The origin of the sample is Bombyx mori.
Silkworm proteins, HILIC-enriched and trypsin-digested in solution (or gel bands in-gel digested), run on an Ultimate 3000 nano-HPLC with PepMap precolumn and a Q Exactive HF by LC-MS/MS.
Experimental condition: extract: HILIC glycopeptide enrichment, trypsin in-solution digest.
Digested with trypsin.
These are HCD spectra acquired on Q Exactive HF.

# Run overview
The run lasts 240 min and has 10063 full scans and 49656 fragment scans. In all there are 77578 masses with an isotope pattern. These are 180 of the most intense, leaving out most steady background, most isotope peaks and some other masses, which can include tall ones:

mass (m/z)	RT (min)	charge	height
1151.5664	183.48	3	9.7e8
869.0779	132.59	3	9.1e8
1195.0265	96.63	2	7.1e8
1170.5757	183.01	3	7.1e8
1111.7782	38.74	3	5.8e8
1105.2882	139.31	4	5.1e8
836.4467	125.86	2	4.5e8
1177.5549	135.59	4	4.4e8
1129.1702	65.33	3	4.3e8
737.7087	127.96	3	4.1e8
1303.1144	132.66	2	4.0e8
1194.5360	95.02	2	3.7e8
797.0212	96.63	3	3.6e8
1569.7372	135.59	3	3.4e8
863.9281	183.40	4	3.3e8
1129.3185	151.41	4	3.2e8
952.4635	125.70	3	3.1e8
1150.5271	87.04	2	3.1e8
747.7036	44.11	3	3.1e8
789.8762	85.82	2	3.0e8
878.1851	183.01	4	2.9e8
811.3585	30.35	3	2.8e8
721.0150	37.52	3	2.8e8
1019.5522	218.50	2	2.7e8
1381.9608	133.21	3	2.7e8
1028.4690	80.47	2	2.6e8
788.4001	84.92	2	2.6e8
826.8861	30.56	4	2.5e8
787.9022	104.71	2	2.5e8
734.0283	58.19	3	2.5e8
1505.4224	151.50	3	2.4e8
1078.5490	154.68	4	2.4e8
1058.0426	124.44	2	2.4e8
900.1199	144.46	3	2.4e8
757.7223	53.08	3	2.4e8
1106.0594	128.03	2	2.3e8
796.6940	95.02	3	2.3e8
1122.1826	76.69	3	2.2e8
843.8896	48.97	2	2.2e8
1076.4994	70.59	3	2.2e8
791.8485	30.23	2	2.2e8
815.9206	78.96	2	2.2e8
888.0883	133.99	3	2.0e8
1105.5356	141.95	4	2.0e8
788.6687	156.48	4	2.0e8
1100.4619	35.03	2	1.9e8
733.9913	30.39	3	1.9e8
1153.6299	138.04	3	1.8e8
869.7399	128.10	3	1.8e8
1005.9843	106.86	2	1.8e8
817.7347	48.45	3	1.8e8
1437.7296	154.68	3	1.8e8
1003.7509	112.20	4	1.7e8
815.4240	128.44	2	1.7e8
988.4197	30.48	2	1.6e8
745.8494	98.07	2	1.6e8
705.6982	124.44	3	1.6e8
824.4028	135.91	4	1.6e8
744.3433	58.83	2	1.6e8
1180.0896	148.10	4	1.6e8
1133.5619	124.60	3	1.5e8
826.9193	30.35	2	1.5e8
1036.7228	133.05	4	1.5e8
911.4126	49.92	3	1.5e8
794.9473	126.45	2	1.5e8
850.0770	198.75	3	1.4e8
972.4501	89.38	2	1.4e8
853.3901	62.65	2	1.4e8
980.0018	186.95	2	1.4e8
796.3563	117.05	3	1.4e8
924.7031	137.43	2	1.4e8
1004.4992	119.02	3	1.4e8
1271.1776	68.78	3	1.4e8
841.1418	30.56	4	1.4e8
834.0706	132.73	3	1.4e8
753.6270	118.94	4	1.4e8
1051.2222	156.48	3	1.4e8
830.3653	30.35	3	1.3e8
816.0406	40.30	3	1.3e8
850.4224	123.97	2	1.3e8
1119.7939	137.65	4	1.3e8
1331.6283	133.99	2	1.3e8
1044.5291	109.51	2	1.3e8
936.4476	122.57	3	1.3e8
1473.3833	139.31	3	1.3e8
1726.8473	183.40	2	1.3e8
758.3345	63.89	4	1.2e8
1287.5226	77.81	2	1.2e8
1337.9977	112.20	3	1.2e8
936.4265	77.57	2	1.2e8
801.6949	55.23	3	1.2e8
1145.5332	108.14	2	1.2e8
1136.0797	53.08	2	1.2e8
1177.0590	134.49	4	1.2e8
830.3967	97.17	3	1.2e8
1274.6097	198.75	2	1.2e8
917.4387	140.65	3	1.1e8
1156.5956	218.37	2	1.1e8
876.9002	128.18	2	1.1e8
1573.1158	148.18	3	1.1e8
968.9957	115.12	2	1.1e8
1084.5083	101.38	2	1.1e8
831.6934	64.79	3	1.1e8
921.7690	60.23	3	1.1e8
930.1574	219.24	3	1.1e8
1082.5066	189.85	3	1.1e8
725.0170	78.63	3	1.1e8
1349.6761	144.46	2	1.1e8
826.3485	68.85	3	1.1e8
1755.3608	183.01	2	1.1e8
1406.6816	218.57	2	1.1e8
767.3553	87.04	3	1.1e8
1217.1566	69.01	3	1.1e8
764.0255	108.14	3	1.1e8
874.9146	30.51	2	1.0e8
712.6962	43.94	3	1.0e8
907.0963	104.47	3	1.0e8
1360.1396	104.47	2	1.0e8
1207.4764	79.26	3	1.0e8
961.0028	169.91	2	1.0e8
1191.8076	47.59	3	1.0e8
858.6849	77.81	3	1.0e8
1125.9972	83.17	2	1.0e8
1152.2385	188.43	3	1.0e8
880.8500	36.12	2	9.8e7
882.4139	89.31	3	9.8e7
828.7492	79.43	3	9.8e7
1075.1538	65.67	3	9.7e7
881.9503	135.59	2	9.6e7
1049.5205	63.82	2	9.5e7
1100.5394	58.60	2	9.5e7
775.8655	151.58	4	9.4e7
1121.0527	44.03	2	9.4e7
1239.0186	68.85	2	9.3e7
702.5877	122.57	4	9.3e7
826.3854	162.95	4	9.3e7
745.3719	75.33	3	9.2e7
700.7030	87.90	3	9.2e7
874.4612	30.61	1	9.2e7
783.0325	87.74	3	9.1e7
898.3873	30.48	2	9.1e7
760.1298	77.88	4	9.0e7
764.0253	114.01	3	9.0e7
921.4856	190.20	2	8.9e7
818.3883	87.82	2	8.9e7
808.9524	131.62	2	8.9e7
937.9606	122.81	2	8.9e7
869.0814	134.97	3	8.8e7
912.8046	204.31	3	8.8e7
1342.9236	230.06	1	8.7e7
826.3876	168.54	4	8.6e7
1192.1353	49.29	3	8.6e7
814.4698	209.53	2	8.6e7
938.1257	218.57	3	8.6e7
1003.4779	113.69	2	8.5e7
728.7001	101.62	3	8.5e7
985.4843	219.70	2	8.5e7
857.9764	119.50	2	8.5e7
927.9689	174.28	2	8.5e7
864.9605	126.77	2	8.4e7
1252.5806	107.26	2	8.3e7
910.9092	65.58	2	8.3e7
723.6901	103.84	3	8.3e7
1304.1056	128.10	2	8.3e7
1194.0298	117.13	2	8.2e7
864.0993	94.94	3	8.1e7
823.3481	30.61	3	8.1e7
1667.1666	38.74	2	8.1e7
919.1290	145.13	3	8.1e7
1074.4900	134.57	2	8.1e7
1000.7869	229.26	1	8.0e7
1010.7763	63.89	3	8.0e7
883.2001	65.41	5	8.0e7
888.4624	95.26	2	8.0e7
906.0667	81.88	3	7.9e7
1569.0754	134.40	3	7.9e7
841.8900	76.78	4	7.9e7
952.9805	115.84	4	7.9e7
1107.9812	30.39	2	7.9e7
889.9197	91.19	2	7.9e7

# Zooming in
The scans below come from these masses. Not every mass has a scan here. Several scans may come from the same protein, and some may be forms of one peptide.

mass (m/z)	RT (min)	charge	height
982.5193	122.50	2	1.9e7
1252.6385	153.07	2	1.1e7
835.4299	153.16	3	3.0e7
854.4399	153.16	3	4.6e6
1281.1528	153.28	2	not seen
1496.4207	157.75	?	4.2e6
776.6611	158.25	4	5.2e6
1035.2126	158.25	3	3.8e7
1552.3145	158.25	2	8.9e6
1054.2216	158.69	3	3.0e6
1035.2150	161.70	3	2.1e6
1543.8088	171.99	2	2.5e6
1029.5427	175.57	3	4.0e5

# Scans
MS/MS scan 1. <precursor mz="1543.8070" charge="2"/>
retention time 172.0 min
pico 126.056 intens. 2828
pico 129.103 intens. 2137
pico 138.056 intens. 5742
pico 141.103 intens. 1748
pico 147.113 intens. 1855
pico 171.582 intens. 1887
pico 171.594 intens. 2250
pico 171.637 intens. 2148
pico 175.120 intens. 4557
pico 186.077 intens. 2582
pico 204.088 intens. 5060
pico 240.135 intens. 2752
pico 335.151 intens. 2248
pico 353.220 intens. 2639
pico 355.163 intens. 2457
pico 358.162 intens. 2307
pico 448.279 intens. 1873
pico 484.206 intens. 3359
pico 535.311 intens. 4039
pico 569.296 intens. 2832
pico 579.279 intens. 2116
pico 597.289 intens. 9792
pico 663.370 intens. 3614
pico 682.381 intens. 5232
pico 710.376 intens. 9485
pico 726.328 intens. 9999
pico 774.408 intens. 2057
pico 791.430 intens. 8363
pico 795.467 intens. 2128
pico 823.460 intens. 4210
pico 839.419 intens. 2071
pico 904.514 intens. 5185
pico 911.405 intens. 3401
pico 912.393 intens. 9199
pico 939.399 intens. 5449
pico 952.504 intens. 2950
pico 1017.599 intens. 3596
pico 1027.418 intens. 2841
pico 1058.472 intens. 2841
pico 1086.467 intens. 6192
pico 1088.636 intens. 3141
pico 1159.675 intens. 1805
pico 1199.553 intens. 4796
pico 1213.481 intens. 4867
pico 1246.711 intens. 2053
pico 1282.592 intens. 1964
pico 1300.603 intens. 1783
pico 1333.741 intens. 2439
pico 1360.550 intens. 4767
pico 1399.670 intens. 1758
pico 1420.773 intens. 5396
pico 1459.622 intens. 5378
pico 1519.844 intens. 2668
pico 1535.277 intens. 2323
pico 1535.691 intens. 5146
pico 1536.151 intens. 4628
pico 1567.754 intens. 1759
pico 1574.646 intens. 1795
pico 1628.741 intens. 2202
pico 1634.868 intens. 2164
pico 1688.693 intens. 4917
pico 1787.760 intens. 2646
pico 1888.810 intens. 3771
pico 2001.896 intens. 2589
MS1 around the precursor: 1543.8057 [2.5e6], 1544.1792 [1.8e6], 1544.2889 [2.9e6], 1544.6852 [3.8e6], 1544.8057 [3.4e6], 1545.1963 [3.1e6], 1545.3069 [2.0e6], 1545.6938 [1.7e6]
Best hit: (-17.03)-QKDELIIEGNSLEDVSSSAALIQQSTTVK
ID confidence: near certain
Explained peaks:
| m/z | ion |
|---|---|
| 129.103 | y1-H2O |
| 147.113 | y1 |
| 240.135 | b2 |
| 355.163 | b3 |
| 358.162 | DEL internal |
| 448.279 | y4 |
| 484.206 | b4 |
| 535.311 | y5 |
| 569.296 | a5 |
| 579.279 | b5-H2O |
| 597.289 | b5 |
| 663.370 | y6 |
| 682.381 | a6 |
| 710.376 | b6 |
| 774.408 | y7-NH3 |
| 791.430 | y7 |
| 795.467 | a7 |
| 823.460 | b7 |
| 904.514 | y8 |
| 952.504 | b8 |
| 1017.599 | y9 |
| 1088.636 | y10 |
| 1159.675 | y11 |
| 1246.711 | y12 |
| 1333.741 | y13 |
| 1420.773 | y14 |
| 1519.844 | y15 |
| 1535.277 | precursor-NH3^2+ |
| 1567.754 | b14 |
| 1634.868 | y16 |

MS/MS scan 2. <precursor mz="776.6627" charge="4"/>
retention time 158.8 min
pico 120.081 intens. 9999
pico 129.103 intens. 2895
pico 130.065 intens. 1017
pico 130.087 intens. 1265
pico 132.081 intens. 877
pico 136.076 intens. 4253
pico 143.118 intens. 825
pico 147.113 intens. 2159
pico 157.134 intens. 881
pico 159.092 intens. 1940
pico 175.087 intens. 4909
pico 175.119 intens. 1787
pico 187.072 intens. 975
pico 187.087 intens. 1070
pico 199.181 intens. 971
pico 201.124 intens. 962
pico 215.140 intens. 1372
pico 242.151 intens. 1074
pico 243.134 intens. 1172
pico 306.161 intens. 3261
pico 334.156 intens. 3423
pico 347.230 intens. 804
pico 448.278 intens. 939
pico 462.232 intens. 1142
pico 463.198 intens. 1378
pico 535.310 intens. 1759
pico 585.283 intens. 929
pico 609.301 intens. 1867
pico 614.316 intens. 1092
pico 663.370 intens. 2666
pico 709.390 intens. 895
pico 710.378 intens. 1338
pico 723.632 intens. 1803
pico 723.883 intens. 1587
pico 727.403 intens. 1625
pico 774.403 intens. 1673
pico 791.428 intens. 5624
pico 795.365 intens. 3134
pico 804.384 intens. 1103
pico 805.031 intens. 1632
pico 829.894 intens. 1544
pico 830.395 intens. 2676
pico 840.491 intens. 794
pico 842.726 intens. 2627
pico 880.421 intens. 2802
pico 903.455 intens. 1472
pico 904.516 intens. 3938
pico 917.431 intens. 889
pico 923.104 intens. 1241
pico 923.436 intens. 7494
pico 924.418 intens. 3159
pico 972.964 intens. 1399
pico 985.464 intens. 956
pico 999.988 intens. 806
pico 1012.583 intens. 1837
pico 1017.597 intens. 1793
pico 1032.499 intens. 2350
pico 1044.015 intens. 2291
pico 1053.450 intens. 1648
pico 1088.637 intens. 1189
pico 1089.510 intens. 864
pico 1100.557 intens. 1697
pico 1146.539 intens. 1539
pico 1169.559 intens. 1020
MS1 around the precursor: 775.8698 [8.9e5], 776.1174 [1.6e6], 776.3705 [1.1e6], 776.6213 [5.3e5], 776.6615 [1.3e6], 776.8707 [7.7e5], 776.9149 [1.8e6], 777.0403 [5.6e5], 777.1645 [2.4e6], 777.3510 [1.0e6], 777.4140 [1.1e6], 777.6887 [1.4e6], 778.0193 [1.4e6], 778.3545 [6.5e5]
Compared with scan 1, this peptide measures about 17.02 Da heavier. The peaks in common include scan 1's y1, y4, y5, y6, y7, y8, y9 and y10. Shifted by that mass: scan 1's b5 to 614.316, b6 to 727.403, b7 to 840.491.
Best hit: QKDELIIEGNSLEDVSSSAALIQQSTTVK
ID confidence: very likely
Explained peaks:
| m/z | ion |
|---|---|
| 120.081 | b2-H2O^2+ |
| 129.103 | y1-H2O |
| 130.087 | y1-NH3 |
| 147.113 | y1 |
| 347.230 | y3 |
| 448.278 | y4 |
| 535.310 | y5 |
| 614.316 | b5 |
| 663.370 | y6 |
| 709.390 | b6-H2O |
| 710.378 | b6-NH3 |
| 727.403 | b6 |
| 774.403 | y7-NH3 |
| 791.428 | y7 |
| 840.491 | b7 |
| 904.516 | y8 |
| 999.988 | b19-NH3^2+ |
| 1017.597 | y9 |
| 1044.015 | b20^2+ |
| 1088.637 | y10 |
| 1100.557 | b21^2+ |

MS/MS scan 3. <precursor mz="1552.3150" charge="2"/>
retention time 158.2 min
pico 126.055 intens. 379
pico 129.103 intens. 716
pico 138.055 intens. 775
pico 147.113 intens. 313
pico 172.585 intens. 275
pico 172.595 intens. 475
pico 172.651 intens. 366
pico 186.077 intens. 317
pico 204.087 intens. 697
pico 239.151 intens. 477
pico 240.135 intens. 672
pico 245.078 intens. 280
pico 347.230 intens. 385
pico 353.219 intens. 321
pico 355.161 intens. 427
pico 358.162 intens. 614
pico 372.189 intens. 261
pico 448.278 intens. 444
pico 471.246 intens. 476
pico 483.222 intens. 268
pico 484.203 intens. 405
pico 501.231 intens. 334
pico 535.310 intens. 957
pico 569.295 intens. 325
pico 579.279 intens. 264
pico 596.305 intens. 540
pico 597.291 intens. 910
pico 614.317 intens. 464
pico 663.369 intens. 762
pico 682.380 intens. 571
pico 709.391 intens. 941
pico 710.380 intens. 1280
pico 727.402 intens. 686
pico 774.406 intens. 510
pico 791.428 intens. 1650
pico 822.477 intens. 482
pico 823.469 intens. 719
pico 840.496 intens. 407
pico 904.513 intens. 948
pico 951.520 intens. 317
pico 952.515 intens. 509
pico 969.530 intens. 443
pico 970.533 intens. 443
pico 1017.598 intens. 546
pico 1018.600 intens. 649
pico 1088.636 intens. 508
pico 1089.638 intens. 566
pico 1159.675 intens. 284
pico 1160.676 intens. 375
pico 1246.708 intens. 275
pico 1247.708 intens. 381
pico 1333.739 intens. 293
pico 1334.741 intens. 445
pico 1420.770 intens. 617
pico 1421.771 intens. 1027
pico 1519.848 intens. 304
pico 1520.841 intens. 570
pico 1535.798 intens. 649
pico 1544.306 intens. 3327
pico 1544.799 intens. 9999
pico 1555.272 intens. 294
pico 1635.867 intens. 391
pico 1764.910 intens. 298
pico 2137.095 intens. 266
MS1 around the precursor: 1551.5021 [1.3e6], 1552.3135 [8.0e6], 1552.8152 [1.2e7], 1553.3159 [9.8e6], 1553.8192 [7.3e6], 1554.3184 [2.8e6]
The same neutral mass as scan 2, in a different charge state. The peaks in common include that scan's y3, y4, y5, y6, y7, y8, y9 and y10.
Best hit: QKDELIIEGNSLEDVSSSAALIQQSTTVK
ID confidence: near certain
Explained peaks:
| m/z | ion |
|---|---|
| 129.103 | y1-H2O |
| 147.113 | y1 |
| 239.151 | b2-H2O |
| 240.135 | b2-NH3 |
| 245.078 | DE internal |
| 347.230 | y3 |
| 355.161 | b3-NH3 |
| 358.162 | DEL internal |
| 372.189 | b3 |
| 448.278 | y4 |
| 471.246 | DELI internal |
| 483.222 | b4-H2O |
| 484.203 | b4-NH3 |
| 501.231 | b4 |
| 535.310 | y5 |
| 596.305 | b5-H2O |
| 597.291 | b5-NH3 |
| 614.317 | b5 |
| 663.369 | y6 |
| 709.391 | b6-H2O |
| 710.380 | b6-NH3 |
| 727.402 | b6 |
| 774.406 | y7-NH3 |
| 791.428 | y7 |
| 822.477 | b7-H2O |
| 904.513 | y8 |
| 951.520 | b8-H2O |
| 969.530 | b8 |
| 970.533 | b8 iso1 |
| 1017.598 | y9 |
| 1018.600 | y9 iso1 |
| 1088.636 | y10 |
| 1089.638 | y10 iso1 |
| 1159.675 | y11 |
| 1160.676 | y11 iso1 |
| 1246.708 | y12 |
| 1247.708 | y12 iso1 |
| 1333.739 | y13 |
| 1334.741 | y13 iso1 |
| 1420.770 | y14 |
| 1421.771 | y14 iso1 |
| 1519.848 | y15 |

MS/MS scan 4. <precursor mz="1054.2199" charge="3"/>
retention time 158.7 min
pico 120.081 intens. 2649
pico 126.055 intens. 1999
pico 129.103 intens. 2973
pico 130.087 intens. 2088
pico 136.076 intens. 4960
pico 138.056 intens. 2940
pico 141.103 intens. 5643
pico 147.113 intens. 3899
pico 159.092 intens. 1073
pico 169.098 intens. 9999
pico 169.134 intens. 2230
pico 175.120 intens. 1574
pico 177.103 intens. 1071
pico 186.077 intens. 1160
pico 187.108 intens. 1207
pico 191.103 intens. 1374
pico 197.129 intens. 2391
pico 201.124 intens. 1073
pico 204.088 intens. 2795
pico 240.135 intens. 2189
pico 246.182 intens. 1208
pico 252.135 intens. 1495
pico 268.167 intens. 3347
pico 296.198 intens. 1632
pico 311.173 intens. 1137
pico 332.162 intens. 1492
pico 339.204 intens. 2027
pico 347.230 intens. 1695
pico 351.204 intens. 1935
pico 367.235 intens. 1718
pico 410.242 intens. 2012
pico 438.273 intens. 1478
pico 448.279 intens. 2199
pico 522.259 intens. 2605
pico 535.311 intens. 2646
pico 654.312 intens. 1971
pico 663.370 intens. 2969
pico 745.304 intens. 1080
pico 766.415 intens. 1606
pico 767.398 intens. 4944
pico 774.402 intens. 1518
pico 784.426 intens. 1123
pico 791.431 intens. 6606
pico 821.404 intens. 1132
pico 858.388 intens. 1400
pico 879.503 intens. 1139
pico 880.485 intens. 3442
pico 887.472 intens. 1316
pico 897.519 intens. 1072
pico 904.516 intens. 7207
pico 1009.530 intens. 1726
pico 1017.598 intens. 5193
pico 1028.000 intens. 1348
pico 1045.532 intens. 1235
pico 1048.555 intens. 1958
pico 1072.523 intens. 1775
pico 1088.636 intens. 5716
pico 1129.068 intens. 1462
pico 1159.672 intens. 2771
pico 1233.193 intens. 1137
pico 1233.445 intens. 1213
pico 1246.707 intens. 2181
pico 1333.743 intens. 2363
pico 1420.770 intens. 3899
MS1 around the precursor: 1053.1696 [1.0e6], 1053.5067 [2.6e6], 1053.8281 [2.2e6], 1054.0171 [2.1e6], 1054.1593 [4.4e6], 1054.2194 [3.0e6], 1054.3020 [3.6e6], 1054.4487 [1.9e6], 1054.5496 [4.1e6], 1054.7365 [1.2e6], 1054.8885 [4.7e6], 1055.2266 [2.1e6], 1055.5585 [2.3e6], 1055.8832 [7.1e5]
Best hit: QKD(+57.02)ELIIEGNSLEDVSSSAALIQQSTTVK
ID confidence: long shot
Next best: QKDE(+57.02)LIIEGNSLEDVSSSAALIQQSTTVK - long shot; QK(+57.02)DELIIEGNSLEDVSSSAALIQQSTTVK - long shot
Explained peaks for the leading candidate:
| m/z | ion |
|---|---|
| 129.103 | y1-H2O |
| 130.087 | y1-NH3 |
| 147.113 | y1 |
| 169.098 | VS-H2O internal |
| 187.108 | VS internal |
| 201.124 | SL internal |
| 240.135 | b2-NH3 |
| 246.182 | y2 |
| 347.230 | y3 |
| 448.279 | y4 |
| 535.311 | y5 |
| 654.312 | b5-NH3 |
| 663.370 | y6 |
| 766.415 | b6-H2O |
| 767.398 | b6-NH3 |
| 774.402 | y7-NH3 |
| 784.426 | b6 |
| 791.431 | y7 |
| 821.404 | b14^2+ |
| 879.503 | b7-H2O |
| 880.485 | b7-NH3 |
| 904.516 | y8 |
| 1009.530 | b8-NH3 |
| 1017.598 | y9 |
| 1028.000 | b19-H2O^2+ |
| 1072.523 | b20^2+ |
| 1088.636 | y10 |
| 1129.068 | b21^2+ |
| 1159.672 | y11 |
| 1246.707 | y12 |
| 1333.743 | y13 |
| 1420.770 | y14 |

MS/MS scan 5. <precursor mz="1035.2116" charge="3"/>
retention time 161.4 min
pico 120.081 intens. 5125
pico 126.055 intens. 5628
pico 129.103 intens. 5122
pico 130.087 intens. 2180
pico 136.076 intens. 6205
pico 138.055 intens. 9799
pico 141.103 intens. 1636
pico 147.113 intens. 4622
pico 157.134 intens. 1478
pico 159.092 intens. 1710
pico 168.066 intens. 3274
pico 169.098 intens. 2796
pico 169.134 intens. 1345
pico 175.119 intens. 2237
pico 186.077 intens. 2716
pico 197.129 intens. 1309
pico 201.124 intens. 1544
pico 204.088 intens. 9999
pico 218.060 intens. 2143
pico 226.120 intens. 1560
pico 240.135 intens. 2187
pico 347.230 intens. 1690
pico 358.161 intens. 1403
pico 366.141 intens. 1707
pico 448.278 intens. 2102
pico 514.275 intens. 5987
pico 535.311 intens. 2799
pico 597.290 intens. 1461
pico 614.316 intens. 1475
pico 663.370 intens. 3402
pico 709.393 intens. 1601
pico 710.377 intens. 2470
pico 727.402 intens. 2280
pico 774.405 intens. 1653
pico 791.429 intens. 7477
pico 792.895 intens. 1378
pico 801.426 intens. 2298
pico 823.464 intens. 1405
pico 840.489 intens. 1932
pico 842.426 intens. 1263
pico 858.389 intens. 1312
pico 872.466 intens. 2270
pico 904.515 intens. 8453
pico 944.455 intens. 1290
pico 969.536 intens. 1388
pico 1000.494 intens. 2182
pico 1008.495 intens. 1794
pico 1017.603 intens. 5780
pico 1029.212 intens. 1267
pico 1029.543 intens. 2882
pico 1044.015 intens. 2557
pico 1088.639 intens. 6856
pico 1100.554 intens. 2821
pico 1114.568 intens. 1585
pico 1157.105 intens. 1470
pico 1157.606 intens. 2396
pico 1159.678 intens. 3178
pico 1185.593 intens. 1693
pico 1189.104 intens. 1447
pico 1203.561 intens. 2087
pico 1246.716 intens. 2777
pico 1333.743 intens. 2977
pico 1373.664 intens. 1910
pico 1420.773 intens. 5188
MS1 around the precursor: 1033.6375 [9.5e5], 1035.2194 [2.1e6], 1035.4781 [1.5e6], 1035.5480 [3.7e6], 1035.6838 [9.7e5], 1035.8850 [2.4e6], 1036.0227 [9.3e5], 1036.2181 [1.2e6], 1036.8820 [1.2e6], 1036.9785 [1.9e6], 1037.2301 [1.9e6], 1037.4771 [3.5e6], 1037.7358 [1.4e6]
The same neutral mass as scan 3, at another charge, but 3 min later. Shared peaks include that scan's y7, y8, y9, y10, y11, y12, y13 and y14.
Best hit: QKDELIIEGNSLEDVSSSAALIQQSTTVK
ID confidence: near certain
Explained peaks:
| m/z | ion |
|---|---|
| 129.103 | y1-H2O |
| 130.087 | y1-NH3 |
| 147.113 | y1 |
| 201.124 | SL internal |
| 240.135 | b2-NH3 |
| 347.230 | y3 |
| 358.161 | DEL internal |
| 448.278 | y4 |
| 535.311 | y5 |
| 597.290 | b5-NH3 |
| 614.316 | b5 |
| 663.370 | y6 |
| 709.393 | b6-H2O |
| 710.377 | b6-NH3 |
| 727.402 | b6 |
| 774.405 | y7-NH3 |
| 791.429 | y7 |
| 792.895 | b14^2+ |
| 823.464 | b7-NH3 |
| 840.489 | b7 |
| 842.426 | b15^2+ |
| 904.515 | y8 |
| 969.536 | b8 |
| 1008.495 | b19^2+ |
| 1017.603 | y9 |
| 1029.212 | precursor-H2O^3+ |
| 1029.543 | precursor-NH3^3+ |
| 1044.015 | b20^2+ |
| 1088.639 | y10 |
| 1100.554 | b21^2+ |
| 1157.105 | b22^2+ |
| 1157.606 | b22^2+ iso1 |
| 1159.678 | y11 |
| 1189.104 | y23^2+ |
| 1246.716 | y12 |
| 1333.743 | y13 |
| 1420.773 | y14 |

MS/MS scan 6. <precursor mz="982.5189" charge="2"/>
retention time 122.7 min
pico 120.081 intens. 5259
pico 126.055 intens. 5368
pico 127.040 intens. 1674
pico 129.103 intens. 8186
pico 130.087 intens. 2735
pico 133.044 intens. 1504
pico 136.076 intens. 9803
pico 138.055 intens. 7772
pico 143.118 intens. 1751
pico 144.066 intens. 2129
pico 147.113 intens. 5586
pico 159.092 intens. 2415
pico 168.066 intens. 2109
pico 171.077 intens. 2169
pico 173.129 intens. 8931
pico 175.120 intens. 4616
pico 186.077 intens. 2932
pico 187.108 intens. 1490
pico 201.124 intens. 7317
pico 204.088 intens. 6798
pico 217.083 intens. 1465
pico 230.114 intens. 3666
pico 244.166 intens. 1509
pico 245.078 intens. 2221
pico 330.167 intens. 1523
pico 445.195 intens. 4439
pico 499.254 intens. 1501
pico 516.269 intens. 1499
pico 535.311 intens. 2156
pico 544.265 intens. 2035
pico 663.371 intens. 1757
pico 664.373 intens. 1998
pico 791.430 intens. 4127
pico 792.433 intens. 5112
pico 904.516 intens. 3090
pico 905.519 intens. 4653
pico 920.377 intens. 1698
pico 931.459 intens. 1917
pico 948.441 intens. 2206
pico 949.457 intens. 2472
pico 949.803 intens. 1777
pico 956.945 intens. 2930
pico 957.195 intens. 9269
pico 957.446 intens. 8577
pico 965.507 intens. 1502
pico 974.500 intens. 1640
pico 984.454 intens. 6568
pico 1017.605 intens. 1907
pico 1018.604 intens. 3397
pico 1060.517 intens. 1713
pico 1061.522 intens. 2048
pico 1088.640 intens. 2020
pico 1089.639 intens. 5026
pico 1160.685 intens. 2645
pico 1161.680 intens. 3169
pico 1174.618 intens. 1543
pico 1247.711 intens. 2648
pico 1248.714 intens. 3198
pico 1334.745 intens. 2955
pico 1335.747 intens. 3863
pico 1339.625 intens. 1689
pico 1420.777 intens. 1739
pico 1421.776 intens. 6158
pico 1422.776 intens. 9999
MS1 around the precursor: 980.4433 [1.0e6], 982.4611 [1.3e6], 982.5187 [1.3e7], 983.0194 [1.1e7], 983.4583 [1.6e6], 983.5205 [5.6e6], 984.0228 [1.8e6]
Against scan 5, this peptide measures about 1139.59 Da lighter. Shared peaks include scan 5's y1, y5, y6, y7, y8, y9, y10 and y14.
Best hit: SLEDVSSSAALIQQSTTVK
ID confidence: near certain
Explained peaks:
| m/z | ion |
|---|---|
| 129.103 | y1-H2O |
| 130.087 | y1-NH3 |
| 147.113 | y1 |
| 173.129 | a2 |
| 201.124 | b2 |
| 230.114 | SAA internal |
| 330.167 | b3 |
| 445.195 | b4 |
| 516.269 | a5 |
| 535.311 | y5 |
| 544.265 | b5 |
| 663.371 | y6 |
| 791.430 | y7 |
| 904.516 | y8 |
| 1017.605 | y9 |
| 1060.517 | b11 |
| 1061.522 | b11 iso1 |
| 1088.640 | y10 |
| 1420.777 | y14 |

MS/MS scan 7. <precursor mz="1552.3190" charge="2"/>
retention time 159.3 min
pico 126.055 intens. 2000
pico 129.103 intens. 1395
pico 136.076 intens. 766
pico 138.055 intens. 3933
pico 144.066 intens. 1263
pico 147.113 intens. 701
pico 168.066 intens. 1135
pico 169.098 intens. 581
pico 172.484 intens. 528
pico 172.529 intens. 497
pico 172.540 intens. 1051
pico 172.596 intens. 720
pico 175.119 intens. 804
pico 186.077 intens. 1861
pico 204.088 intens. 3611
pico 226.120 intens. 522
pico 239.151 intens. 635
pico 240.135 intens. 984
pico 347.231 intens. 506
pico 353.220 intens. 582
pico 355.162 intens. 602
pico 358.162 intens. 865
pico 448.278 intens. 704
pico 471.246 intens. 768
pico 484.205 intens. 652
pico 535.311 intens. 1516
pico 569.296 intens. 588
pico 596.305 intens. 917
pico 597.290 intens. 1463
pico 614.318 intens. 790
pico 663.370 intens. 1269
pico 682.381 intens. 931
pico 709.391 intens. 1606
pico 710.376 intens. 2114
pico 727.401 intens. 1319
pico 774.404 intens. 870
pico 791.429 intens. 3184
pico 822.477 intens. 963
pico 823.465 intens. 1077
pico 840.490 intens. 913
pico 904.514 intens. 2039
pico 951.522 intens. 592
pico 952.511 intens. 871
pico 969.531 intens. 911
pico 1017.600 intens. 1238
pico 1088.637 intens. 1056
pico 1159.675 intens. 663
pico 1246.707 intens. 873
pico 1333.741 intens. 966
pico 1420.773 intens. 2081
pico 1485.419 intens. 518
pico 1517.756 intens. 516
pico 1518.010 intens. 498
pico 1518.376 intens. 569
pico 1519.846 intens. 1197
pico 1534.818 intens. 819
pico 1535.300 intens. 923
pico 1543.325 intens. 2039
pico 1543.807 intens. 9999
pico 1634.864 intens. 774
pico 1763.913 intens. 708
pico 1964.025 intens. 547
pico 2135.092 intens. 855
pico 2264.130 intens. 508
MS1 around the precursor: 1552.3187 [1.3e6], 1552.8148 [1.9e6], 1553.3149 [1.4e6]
The same neutral mass as scan 2, in a different charge state and at about the same time. The peaks in common include that scan's y3, y4, y5, y6, y7, y8, y9 and y10.
Best hit: QKDELIIEGNSLEDVSSSAALIQQSTTVK
ID confidence: near certain
Explained peaks:
| m/z | ion |
|---|---|
| 129.103 | y1-H2O |
| 147.113 | y1 |
| 239.151 | b2-H2O |
| 240.135 | b2-NH3 |
| 347.231 | y3 |
| 355.162 | b3-NH3 |
| 358.162 | DEL internal |
| 448.278 | y4 |
| 471.246 | DELI internal |
| 484.205 | b4-NH3 |
| 535.311 | y5 |
| 596.305 | b5-H2O |
| 597.290 | b5-NH3 |
| 614.318 | b5 |
| 663.370 | y6 |
| 709.391 | b6-H2O |
| 710.376 | b6-NH3 |
| 727.401 | b6 |
| 774.404 | y7-NH3 |
| 791.429 | y7 |
| 822.477 | b7-H2O |
| 823.465 | b7-NH3 |
| 840.490 | b7 |
| 904.514 | y8 |
| 951.522 | b8-H2O |
| 952.511 | b8-NH3 |
| 969.531 | b8 |
| 1017.600 | y9 |
| 1088.637 | y10 |
| 1159.675 | y11 |
| 1246.707 | y12 |
| 1333.741 | y13 |
| 1420.773 | y14 |
| 1519.846 | y15 |
| 1543.807 | precursor-NH3^2+ |
| 1634.864 | y16 |
| 1763.913 | y17 |
| 1964.025 | y19 |
| 2135.092 | y21 |
| 2264.130 | y22 |

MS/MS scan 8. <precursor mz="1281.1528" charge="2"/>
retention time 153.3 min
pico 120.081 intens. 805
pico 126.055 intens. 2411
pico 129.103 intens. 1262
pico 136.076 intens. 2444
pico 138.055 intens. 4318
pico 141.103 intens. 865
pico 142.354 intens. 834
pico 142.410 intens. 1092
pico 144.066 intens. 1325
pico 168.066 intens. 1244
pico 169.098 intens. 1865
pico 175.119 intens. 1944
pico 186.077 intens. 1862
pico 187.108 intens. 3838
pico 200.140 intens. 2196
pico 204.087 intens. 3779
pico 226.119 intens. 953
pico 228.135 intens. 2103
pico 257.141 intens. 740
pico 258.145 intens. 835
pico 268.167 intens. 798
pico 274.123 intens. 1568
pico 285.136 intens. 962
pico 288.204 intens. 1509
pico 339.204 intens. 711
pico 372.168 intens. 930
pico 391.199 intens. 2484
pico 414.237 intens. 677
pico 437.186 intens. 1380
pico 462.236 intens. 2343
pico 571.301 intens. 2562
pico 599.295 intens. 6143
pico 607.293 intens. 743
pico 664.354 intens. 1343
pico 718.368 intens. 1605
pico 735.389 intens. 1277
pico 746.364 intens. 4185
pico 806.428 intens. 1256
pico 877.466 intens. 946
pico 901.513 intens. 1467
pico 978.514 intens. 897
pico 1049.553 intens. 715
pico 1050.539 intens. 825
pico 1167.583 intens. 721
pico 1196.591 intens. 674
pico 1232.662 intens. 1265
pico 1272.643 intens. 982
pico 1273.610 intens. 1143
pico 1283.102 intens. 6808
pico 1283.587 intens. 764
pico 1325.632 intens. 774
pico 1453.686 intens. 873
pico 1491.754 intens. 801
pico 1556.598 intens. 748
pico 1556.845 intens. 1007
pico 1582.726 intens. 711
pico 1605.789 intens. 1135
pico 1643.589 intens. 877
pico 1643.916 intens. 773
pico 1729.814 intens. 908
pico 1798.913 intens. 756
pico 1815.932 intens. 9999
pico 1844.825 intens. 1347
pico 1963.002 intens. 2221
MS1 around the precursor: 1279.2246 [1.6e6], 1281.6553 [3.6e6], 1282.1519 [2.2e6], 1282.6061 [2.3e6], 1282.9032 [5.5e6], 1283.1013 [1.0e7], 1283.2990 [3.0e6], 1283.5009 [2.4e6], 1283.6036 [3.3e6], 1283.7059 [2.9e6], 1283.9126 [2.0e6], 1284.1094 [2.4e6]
Best hit: (+57.02)-AVYAHFPINC(+57.02)VTTEGNSIIEIR
ID confidence: likely
Explained peaks:
| m/z | ion |
|---|---|
| 120.081 | imm F |
| 136.076 | imm Y |
| 175.119 | y1 |
| 200.140 | a2 |
| 228.135 | b2 |
| 257.141 | HF-CO internal |
| 285.136 | HF internal |
| 288.204 | y2 |
| 372.168 | YAH internal |
| 391.199 | b3 |
| 462.236 | b4 |
| 571.301 | a5 |
| 599.295 | b5 |
| 718.368 | a6 |
| 746.364 | b6 |
| 901.513 | y8 |
| 1050.539 | y18^2+ |
| 1167.583 | y20^2+ |
| 1232.662 | y11 |
| 1272.643 | precursor-NH3^2+ |
| 1491.754 | y13 |
| 1605.789 | y14 |
| 1798.913 | y16-NH3 |
| 1815.932 | y16 |
| 1963.002 | y17 |

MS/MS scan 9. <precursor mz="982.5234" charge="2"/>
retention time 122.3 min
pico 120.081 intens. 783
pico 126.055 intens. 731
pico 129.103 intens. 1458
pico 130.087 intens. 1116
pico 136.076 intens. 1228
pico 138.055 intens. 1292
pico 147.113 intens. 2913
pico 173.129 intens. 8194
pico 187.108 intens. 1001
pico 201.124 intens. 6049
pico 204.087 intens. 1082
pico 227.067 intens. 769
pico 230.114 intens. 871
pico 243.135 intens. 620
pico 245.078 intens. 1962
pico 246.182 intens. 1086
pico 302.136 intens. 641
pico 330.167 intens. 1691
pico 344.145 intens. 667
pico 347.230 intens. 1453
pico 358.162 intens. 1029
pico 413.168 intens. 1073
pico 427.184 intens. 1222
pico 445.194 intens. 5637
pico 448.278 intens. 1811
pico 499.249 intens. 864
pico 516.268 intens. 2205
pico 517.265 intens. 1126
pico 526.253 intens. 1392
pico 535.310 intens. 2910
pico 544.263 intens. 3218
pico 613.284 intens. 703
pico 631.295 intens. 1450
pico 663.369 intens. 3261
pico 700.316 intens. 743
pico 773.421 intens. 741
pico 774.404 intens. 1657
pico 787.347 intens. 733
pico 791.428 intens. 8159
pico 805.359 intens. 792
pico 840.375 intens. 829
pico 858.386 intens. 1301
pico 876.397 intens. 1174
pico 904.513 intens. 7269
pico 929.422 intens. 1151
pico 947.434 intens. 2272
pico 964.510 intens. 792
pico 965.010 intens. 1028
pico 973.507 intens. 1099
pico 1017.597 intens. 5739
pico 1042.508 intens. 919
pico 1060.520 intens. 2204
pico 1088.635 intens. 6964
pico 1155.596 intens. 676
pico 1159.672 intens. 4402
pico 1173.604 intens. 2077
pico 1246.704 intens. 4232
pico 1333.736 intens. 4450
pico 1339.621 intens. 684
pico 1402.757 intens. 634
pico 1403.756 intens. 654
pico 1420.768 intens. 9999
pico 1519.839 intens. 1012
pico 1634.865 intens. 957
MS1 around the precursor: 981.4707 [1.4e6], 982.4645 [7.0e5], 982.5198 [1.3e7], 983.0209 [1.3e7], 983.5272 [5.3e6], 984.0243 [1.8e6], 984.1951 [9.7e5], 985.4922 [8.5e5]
Same precursor as scan 6 and at about the same time. Recurring here: that scan's y1, y5, y6, y7, y8, y9, y10 and y14.
Best hit: SLEDVSSSAALIQQSTTVK
ID confidence: near certain
Explained peaks:
| m/z | ion |
|---|---|
| 129.103 | y1-H2O |
| 130.087 | y1-NH3 |
| 147.113 | y1 |
| 173.129 | a2 |
| 187.108 | VS internal |
| 201.124 | b2 |
| 227.067 | ED-H2O internal |
| 230.114 | SAA internal |
| 243.135 | LE internal |
| 245.078 | ED internal |
| 246.182 | y2 |
| 302.136 | DVS internal |
| 330.167 | b3 |
| 344.145 | EDV internal |
| 347.230 | y3 |
| 358.162 | LED internal |
| 427.184 | b4-H2O |
| 445.194 | b4 |
| 448.278 | y4 |
| 516.268 | a5 |
| 526.253 | b5-H2O |
| 535.310 | y5 |
| 544.263 | b5 |
| 613.284 | b6-H2O |
| 631.295 | b6 |
| 663.369 | y6 |
| 700.316 | b7-H2O |
| 773.421 | y7-H2O |
| 774.404 | y7-NH3 |
| 787.347 | b8-H2O |
| 791.428 | y7 |
| 805.359 | b8 |
| 858.386 | b9-H2O |
| 876.397 | b9 |
| 904.513 | y8 |
| 929.422 | b10-H2O |
| 947.434 | b10 |
| 973.507 | precursor-H2O^2+ |
| 1017.597 | y9 |
| 1042.508 | b11-H2O |
| 1060.520 | b11 |
| 1088.635 | y10 |
| 1155.596 | b12-H2O |
| 1159.672 | y11 |
| 1173.604 | b12 |
| 1246.704 | y12 |
| 1333.736 | y13 |
| 1402.757 | y14-H2O |
| 1403.756 | y14-H2O iso1 |
| 1420.768 | y14 |
| 1519.839 | y15 |
| 1634.865 | y16 |

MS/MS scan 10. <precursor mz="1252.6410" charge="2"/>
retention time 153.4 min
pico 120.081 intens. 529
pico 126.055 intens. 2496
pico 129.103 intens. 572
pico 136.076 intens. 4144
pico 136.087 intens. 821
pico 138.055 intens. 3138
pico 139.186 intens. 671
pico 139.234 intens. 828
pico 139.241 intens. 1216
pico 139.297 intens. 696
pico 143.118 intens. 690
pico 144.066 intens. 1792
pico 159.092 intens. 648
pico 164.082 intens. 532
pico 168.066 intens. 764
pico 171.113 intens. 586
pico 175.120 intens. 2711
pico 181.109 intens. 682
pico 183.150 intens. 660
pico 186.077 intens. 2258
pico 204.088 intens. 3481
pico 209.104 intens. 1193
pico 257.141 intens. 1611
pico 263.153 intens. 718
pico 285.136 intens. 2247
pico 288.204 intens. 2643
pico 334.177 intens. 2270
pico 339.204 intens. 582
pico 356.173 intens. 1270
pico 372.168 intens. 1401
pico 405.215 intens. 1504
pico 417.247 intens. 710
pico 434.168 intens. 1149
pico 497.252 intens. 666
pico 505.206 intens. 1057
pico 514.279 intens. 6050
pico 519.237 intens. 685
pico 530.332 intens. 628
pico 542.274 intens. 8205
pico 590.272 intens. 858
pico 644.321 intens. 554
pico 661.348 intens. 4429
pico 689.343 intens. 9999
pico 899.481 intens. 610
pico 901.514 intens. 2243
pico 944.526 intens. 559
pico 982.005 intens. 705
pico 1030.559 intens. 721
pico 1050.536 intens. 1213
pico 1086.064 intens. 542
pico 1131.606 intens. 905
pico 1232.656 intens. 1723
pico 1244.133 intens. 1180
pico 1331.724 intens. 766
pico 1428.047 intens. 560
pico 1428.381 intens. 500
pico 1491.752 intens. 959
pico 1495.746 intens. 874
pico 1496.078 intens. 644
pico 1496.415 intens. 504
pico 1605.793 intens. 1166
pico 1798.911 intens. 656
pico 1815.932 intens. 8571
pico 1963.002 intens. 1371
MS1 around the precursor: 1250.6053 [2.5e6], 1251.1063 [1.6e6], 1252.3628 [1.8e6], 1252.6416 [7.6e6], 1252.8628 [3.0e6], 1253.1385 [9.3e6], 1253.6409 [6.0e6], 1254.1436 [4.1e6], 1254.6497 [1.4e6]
Best hit: AVYAHFPINC(+57.02)VTTEGNSIIEIR
ID confidence: near certain
Explained peaks:
| m/z | ion |
|---|---|
| 120.081 | imm F |
| 136.076 | imm Y |
| 143.118 | a2 |
| 171.113 | b2 |
| 175.120 | y1 |
| 181.109 | AH-CO internal |
| 209.104 | AH internal |
| 257.141 | HF-CO internal |
| 285.136 | HF internal |
| 288.204 | y2 |
| 334.177 | b3 |
| 356.173 | AHF internal |
| 372.168 | YAH internal |
| 405.215 | b4 |
| 417.247 | y3 |
| 514.279 | a5 |
| 519.237 | YAHF internal |
| 530.332 | y4 |
| 542.274 | b5 |
| 661.348 | a6 |
| 689.343 | b6 |
| 899.481 | b8 |
| 901.514 | y8 |
| 982.005 | y17^2+ |
| 1030.559 | y9 |
| 1050.536 | y18^2+ |
| 1131.606 | y10 |
| 1232.656 | y11 |
| 1244.133 | precursor-NH3^2+ |
| 1331.724 | y12 |
| 1491.752 | y13 |
| 1605.793 | y14 |
| 1798.911 | y16-NH3 |
| 1815.932 | y16 |
| 1963.002 | y17 |

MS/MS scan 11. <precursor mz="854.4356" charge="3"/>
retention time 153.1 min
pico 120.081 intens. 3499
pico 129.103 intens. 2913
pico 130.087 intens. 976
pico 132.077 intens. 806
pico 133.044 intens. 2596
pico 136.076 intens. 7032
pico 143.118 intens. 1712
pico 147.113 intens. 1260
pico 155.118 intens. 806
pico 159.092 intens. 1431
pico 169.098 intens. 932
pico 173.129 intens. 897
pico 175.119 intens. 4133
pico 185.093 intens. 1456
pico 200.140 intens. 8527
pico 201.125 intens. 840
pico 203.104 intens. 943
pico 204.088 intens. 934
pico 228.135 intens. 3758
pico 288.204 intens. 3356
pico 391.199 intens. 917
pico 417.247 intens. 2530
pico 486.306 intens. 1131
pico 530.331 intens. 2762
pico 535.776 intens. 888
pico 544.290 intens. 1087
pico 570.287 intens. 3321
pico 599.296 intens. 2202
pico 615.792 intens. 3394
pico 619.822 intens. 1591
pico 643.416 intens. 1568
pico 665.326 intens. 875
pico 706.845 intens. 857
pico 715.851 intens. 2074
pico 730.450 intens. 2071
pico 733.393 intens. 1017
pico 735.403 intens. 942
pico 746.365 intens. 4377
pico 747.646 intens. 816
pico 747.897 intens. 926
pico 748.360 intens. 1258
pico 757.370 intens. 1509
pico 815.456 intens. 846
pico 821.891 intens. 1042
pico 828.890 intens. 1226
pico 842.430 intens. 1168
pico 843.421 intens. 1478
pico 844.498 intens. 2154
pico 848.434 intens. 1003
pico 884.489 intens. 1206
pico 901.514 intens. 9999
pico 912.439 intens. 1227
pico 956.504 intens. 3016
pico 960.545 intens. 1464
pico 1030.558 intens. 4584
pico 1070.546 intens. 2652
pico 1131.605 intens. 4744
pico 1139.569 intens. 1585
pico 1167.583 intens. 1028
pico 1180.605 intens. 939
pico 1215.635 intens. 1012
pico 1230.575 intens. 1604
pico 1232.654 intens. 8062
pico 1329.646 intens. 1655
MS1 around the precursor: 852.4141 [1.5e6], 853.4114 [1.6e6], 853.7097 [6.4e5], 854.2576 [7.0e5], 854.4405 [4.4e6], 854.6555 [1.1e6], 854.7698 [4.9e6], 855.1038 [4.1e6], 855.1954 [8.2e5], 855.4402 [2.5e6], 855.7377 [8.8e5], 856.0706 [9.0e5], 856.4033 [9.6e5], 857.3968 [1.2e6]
Relative to scan 10, this peptide measures about 57.02 Da heavier. Shared peaks include scan 10's y1, y2, y3, y4, y8, y9, y10 and y11. Shifted by that mass: scan 10's b2 to 228.135, b3 to 391.199, b5 to 599.296, b6 to 746.365, b8 to 956.504.
Best hit: (+57.02)-AVYAHFPINC(+57.02)VTTEGNSIIEIR
ID confidence: likely
Explained peaks:
| m/z | ion |
|---|---|
| 120.081 | imm F |
| 133.044 | imm C(cam) |
| 136.076 | imm Y |
| 173.129 | VT-CO internal |
| 175.119 | y1 |
| 185.093 | TT-H2O internal |
| 200.140 | a2 |
| 201.125 | VT internal |
| 203.104 | TT internal |
| 228.135 | b2 |
| 288.204 | y2 |
| 391.199 | b3 |
| 417.247 | y3 |
| 530.331 | y4 |
| 535.776 | b9^2+ |
| 599.296 | b5 |
| 615.792 | b10^2+ |
| 643.416 | y5 |
| 665.326 | b11^2+ |
| 706.845 | b12-H2O^2+ |
| 715.851 | b12^2+ |
| 730.450 | y6 |
| 746.365 | b6 |
| 757.370 | b13-H2O^2+ |
| 821.891 | b14-H2O^2+ |
| 843.421 | b7 |
| 844.498 | y7 |
| 848.434 | precursor-H2O^3+ |
| 884.489 | y8-NH3 |
| 901.514 | y8 |
| 956.504 | b8 |
| 1030.558 | y9 |
| 1070.546 | b9 |
| 1131.605 | y10 |
| 1167.583 | y20^2+ |
| 1215.635 | y11-NH3 |
| 1230.575 | b10 |
| 1232.654 | y11 |
| 1329.646 | b11 |

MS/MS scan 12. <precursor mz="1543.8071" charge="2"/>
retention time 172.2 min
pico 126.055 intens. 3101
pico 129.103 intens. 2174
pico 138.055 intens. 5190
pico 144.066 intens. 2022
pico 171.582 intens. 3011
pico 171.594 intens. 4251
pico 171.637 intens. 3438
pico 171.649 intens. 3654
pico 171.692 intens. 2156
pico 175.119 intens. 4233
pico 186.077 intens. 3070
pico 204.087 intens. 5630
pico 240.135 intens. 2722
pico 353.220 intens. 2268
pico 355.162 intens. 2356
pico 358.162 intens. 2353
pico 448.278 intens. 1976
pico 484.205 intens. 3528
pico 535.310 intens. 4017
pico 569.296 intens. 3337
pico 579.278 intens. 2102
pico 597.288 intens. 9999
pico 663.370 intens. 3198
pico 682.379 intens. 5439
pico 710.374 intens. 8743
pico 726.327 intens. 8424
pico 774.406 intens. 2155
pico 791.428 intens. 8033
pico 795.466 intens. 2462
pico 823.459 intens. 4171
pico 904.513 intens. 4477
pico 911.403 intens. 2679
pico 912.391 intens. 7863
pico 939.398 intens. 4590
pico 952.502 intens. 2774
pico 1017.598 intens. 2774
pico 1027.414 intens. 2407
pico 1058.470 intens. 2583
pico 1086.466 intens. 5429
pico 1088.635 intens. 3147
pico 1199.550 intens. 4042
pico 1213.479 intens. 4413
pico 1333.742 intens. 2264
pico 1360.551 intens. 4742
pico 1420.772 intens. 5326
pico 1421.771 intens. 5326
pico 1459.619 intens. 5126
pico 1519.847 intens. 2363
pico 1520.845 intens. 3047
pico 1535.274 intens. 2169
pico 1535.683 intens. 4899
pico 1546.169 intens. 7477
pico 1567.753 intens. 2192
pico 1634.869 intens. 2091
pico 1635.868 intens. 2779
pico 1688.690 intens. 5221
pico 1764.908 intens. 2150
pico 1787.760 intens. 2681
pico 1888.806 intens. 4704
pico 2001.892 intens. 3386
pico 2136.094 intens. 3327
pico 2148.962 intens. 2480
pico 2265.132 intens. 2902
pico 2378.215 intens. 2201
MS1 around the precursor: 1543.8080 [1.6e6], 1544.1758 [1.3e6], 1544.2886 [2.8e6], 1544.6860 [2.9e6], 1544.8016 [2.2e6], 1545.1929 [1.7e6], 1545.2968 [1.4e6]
The same precursor as scan 1 and at about the same time. Recurring here: that scan's y7, y8, y9, y10, y13, y14, y15 and y16.
Best hit: (-17.03)-QKDELIIEGNSLEDVSSSAALIQQSTTVK
ID confidence: near certain
Explained peaks:
| m/z | ion |
|---|---|
| 129.103 | y1-H2O |
| 240.135 | b2 |
| 355.162 | b3 |
| 358.162 | DEL internal |
| 448.278 | y4 |
| 484.205 | b4 |
| 535.310 | y5 |
| 569.296 | a5 |
| 579.278 | b5-H2O |
| 597.288 | b5 |
| 663.370 | y6 |
| 682.379 | a6 |
| 710.374 | b6 |
| 774.406 | y7-NH3 |
| 791.428 | y7 |
| 795.466 | a7 |
| 823.459 | b7 |
| 904.513 | y8 |
| 952.502 | b8 |
| 1017.598 | y9 |
| 1088.635 | y10 |
| 1333.742 | y13 |
| 1420.772 | y14 |
| 1421.771 | y14 iso1 |
| 1519.847 | y15 |
| 1520.845 | y15 iso1 |
| 1535.274 | precursor-NH3^2+ |
| 1567.753 | b14 |
| 1634.869 | y16 |
| 1635.868 | y16 iso1 |

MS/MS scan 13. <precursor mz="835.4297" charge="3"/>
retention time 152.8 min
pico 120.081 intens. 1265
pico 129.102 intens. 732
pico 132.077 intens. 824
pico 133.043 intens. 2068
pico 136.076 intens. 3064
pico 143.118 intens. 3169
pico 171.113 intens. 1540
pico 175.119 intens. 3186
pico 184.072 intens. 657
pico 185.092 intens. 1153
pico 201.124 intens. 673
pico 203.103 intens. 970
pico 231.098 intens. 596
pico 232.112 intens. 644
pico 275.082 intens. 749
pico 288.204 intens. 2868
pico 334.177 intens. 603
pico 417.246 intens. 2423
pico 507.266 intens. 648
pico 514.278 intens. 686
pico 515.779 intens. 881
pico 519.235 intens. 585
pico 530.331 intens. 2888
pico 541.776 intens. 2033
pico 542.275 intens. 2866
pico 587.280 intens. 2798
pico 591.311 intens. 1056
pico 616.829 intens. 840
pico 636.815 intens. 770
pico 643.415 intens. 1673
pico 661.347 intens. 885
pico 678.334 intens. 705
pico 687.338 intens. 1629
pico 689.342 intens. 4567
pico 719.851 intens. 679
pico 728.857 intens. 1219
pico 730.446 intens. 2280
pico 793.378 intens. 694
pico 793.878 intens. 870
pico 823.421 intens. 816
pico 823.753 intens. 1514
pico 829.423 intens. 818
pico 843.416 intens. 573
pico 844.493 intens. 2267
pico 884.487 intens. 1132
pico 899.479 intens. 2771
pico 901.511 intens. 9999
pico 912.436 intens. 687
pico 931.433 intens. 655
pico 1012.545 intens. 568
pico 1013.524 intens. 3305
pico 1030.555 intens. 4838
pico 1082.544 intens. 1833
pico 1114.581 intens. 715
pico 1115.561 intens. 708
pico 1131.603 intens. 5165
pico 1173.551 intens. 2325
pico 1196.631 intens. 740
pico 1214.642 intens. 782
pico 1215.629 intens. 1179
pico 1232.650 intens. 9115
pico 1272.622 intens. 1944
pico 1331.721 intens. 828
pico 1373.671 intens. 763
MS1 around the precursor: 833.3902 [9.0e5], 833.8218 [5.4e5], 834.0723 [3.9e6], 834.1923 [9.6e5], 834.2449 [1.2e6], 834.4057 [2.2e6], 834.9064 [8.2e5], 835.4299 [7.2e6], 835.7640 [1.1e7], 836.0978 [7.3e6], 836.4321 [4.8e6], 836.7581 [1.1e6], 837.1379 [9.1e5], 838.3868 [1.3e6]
The same neutral mass as scan 10, in a different charge state. Shared peaks include scan 10's y2, y3, y4, y8, y9, y10, y11 and y12.
Best hit: AVYAHFPINC(+57.02)VTTEGNSIIEIR
ID confidence: near certain
Explained peaks:
| m/z | ion |
|---|---|
| 120.081 | imm F |
| 133.043 | imm C(cam) |
| 136.076 | imm Y |
| 143.118 | a2 |
| 171.113 | b2 |
| 175.119 | y1 |
| 185.092 | TT-H2O internal |
| 201.124 | VT internal |
| 203.103 | TT internal |
| 231.098 | TE internal |
| 275.082 | NC(+57.02) internal |
| 288.204 | y2 |
| 334.177 | b3 |
| 417.246 | y3 |
| 507.266 | b9^2+ |
| 514.278 | a5 |
| 515.779 | y9^2+ |
| 519.235 | YAHF internal |
| 530.331 | y4 |
| 542.275 | b5 |
| 587.280 | b10^2+ |
| 616.829 | y11^2+ |
| 636.815 | b11^2+ |
| 643.415 | y5 |
| 661.347 | a6 |
| 678.334 | b12-H2O^2+ |
| 687.338 | b12^2+ |
| 689.342 | b6 |
| 728.857 | b13-H2O^2+ |
| 730.446 | y6 |
| 793.378 | b14-H2O^2+ |
| 793.878 | b14-NH3^2+ |
| 829.423 | precursor-H2O^3+ |
| 844.493 | y7 |
| 884.487 | y8-NH3 |
| 899.479 | b8 |
| 901.511 | y8 |
| 931.433 | b17^2+ |
| 1012.545 | y9-H2O |
| 1013.524 | b9 |
| 1030.555 | y9 |
| 1114.581 | y10-NH3 |
| 1131.603 | y10 |
| 1173.551 | b10 |
| 1214.642 | y11-H2O |
| 1215.629 | y11-NH3 |
| 1232.650 | y11 |
| 1272.622 | b11 |
| 1331.721 | y12 |
| 1373.671 | b12 |

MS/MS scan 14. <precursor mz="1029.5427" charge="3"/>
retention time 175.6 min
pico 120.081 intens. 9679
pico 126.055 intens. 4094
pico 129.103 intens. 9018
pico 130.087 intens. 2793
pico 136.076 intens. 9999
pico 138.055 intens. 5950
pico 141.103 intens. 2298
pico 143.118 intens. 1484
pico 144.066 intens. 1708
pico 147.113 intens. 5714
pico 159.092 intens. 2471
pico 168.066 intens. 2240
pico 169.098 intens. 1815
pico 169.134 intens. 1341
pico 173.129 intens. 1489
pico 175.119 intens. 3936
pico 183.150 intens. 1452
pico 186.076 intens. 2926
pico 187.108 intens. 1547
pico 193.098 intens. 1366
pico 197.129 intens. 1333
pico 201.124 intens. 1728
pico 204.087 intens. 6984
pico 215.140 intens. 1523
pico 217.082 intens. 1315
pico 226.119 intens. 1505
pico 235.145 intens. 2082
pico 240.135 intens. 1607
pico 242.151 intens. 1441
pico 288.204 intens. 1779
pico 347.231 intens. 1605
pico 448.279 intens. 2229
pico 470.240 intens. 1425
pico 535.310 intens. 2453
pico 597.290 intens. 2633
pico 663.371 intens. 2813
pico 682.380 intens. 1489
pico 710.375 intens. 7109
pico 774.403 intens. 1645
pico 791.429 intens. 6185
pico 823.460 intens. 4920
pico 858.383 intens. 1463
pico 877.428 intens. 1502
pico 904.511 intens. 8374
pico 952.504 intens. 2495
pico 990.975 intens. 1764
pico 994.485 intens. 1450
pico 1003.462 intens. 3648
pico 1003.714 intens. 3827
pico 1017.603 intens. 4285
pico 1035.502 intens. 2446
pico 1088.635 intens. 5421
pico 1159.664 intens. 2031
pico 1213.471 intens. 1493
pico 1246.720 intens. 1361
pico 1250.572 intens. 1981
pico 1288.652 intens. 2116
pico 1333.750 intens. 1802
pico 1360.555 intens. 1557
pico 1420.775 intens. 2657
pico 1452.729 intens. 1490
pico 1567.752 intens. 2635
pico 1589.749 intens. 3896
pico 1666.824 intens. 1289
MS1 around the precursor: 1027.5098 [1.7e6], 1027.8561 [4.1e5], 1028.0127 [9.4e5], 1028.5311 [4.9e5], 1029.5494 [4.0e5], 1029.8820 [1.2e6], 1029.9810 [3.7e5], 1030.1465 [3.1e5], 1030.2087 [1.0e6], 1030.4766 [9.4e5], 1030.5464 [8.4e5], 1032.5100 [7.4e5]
Same neutral mass as scan 12, in a different charge state, but 3 min later. The peaks in common include scan 12's y5, y6, y7, y8, y9, y10, y13 and y14.
Best hit: (-17.03)-QKDELIIEGNSLEDVSSSAALIQQSTTVK
ID confidence: near certain
Explained peaks:
| m/z | ion |
|---|---|
| 129.103 | y1-H2O |
| 130.087 | y1-NH3 |
| 147.113 | y1 |
| 169.098 | VS-H2O internal |
| 173.129 | SL-CO internal |
| 187.108 | VS internal |
| 201.124 | SL internal |
| 240.135 | b2 |
| 242.151 | IQ internal |
| 347.231 | y3 |
| 448.279 | y4 |
| 535.310 | y5 |
| 597.290 | b5 |
| 663.371 | y6 |
| 682.380 | a6 |
| 710.375 | b6 |
| 774.403 | y7-NH3 |
| 791.429 | y7 |
| 823.460 | b7 |
| 877.428 | b16^2+ |
| 904.511 | y8 |
| 952.504 | b8 |
| 990.975 | b19-H2O^2+ |
| 1017.603 | y9 |
| 1035.502 | b20^2+ |
| 1088.635 | y10 |
| 1159.664 | y11 |
| 1333.750 | y13 |
| 1420.775 | y14 |
| 1452.729 | b13 |
| 1567.752 | b14 |
| 1666.824 | b15 |

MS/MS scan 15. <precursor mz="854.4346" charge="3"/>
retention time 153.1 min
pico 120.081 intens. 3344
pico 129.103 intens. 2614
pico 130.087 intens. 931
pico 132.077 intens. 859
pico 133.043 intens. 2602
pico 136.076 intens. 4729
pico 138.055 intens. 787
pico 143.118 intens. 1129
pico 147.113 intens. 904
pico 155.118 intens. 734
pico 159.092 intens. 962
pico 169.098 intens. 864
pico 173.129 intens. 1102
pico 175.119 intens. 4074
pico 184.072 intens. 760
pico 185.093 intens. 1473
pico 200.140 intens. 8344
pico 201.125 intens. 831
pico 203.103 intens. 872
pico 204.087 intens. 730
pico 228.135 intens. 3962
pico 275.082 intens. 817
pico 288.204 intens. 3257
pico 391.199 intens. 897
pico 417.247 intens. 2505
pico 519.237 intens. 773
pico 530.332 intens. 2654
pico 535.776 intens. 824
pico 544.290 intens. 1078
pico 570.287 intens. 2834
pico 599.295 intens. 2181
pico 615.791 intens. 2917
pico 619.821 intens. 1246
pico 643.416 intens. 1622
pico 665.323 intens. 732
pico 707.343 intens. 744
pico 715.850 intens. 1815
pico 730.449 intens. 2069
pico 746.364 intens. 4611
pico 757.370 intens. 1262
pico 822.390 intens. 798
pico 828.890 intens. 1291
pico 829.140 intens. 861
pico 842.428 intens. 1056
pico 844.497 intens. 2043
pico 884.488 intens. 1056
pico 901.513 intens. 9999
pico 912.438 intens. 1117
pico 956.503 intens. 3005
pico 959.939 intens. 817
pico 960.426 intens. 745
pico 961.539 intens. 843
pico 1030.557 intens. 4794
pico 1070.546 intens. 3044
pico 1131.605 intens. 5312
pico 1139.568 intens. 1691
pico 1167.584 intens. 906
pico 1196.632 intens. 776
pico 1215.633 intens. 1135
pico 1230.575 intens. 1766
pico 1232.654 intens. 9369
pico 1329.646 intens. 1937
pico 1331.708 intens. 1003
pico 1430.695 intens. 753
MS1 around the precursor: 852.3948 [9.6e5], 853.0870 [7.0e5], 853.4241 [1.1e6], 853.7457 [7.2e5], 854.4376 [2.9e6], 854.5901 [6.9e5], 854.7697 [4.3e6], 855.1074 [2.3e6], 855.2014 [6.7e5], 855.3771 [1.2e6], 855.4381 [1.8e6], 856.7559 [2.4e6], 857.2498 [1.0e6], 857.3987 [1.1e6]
Relative to scan 10, this peptide measures about 57.01 Da heavier. The peaks in common include that scan's y1, y2, y3, y4, y8, y9, y10 and y11. Moved by the same mass: that scan's b2 to 228.135, b3 to 391.199, b5 to 599.295, b6 to 746.364, b8 to 956.503.
Best hit: (+57.02)-AVYAHFPINC(+57.02)VTTEGNSIIEIR
ID confidence: toss-up
Explained peaks:
| m/z | ion |
|---|---|
| 120.081 | imm F |
| 133.043 | imm C(cam) |
| 136.076 | imm Y |
| 173.129 | VT-CO internal |
| 175.119 | y1 |
| 185.093 | TT-H2O internal |
| 200.140 | a2 |
| 201.125 | VT internal |
| 203.103 | TT internal |
| 228.135 | b2 |
| 275.082 | NC(+57.02) internal |
| 288.204 | y2 |
| 391.199 | b3 |
| 417.247 | y3 |
| 519.237 | YAHF internal |
| 530.332 | y4 |
| 535.776 | b9^2+ |
| 599.295 | b5 |
| 615.791 | b10^2+ |
| 643.416 | y5 |
| 665.323 | b11^2+ |
| 707.343 | b12-NH3^2+ |
| 715.850 | b12^2+ |
| 730.449 | y6 |
| 746.364 | b6 |
| 757.370 | b13-H2O^2+ |
| 822.390 | b14-NH3^2+ |
| 844.497 | y7 |
| 884.488 | y8-NH3 |
| 901.513 | y8 |
| 956.503 | b8 |
| 959.939 | b17^2+ |
| 1030.557 | y9 |
| 1070.546 | b9 |
| 1131.605 | y10 |
| 1167.584 | y20^2+ |
| 1215.633 | y11-NH3 |
| 1230.575 | b10 |
| 1232.654 | y11 |
| 1329.646 | b11 |
| 1430.695 | b12 |

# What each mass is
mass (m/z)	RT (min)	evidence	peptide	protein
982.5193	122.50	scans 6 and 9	SLEDVSSSAALIQQSTTVK	RpL9
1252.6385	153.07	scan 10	AVYAHFPINC(+57.02)VTTEGNSIIEIR	RpL9
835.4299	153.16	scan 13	AVYAHFPINC(+57.02)VTTEGNSIIEIR	RpL9
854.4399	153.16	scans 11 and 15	(+57.02)-AVYAHFPINC(+57.02)VTTEGNSIIEIR (uncertain)	RpL9, if the peptide is right
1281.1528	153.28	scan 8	(+57.02)-AVYAHFPINC(+57.02)VTTEGNSIIEIR (uncertain)	RpL9, if the peptide is right
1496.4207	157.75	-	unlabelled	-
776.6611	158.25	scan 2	QKDELIIEGNSLEDVSSSAALIQQSTTVK	RpL9
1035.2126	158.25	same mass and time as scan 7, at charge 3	QKDELIIEGNSLEDVSSSAALIQQSTTVK	RpL9
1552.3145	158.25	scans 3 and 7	QKDELIIEGNSLEDVSSSAALIQQSTTVK	RpL9
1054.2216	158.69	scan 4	QKD(+57.02)ELIIEGNSLEDVSSSAALIQQSTTVK (only a guess)	RpL9, if the peptide is right
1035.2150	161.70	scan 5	QKDELIIEGNSLEDVSSSAALIQQSTTVK	RpL9
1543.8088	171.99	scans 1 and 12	(-17.03)-QKDELIIEGNSLEDVSSSAALIQQSTTVK	RpL9
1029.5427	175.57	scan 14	(-17.03)-QKDELIIEGNSLEDVSSSAALIQQSTTVK	RpL9

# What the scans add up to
- Scans 1, 2, 3, 5, 6, 7, 9, 10, 12, 13 and 14: 3 peptides of Large ribosomal subunit protein uL6 (RpL9, Q5UAT1). These scans cover residues 92-113 and 138-166 of its 190 residues. Scans 4, 8, 11 and 15 may belong here too.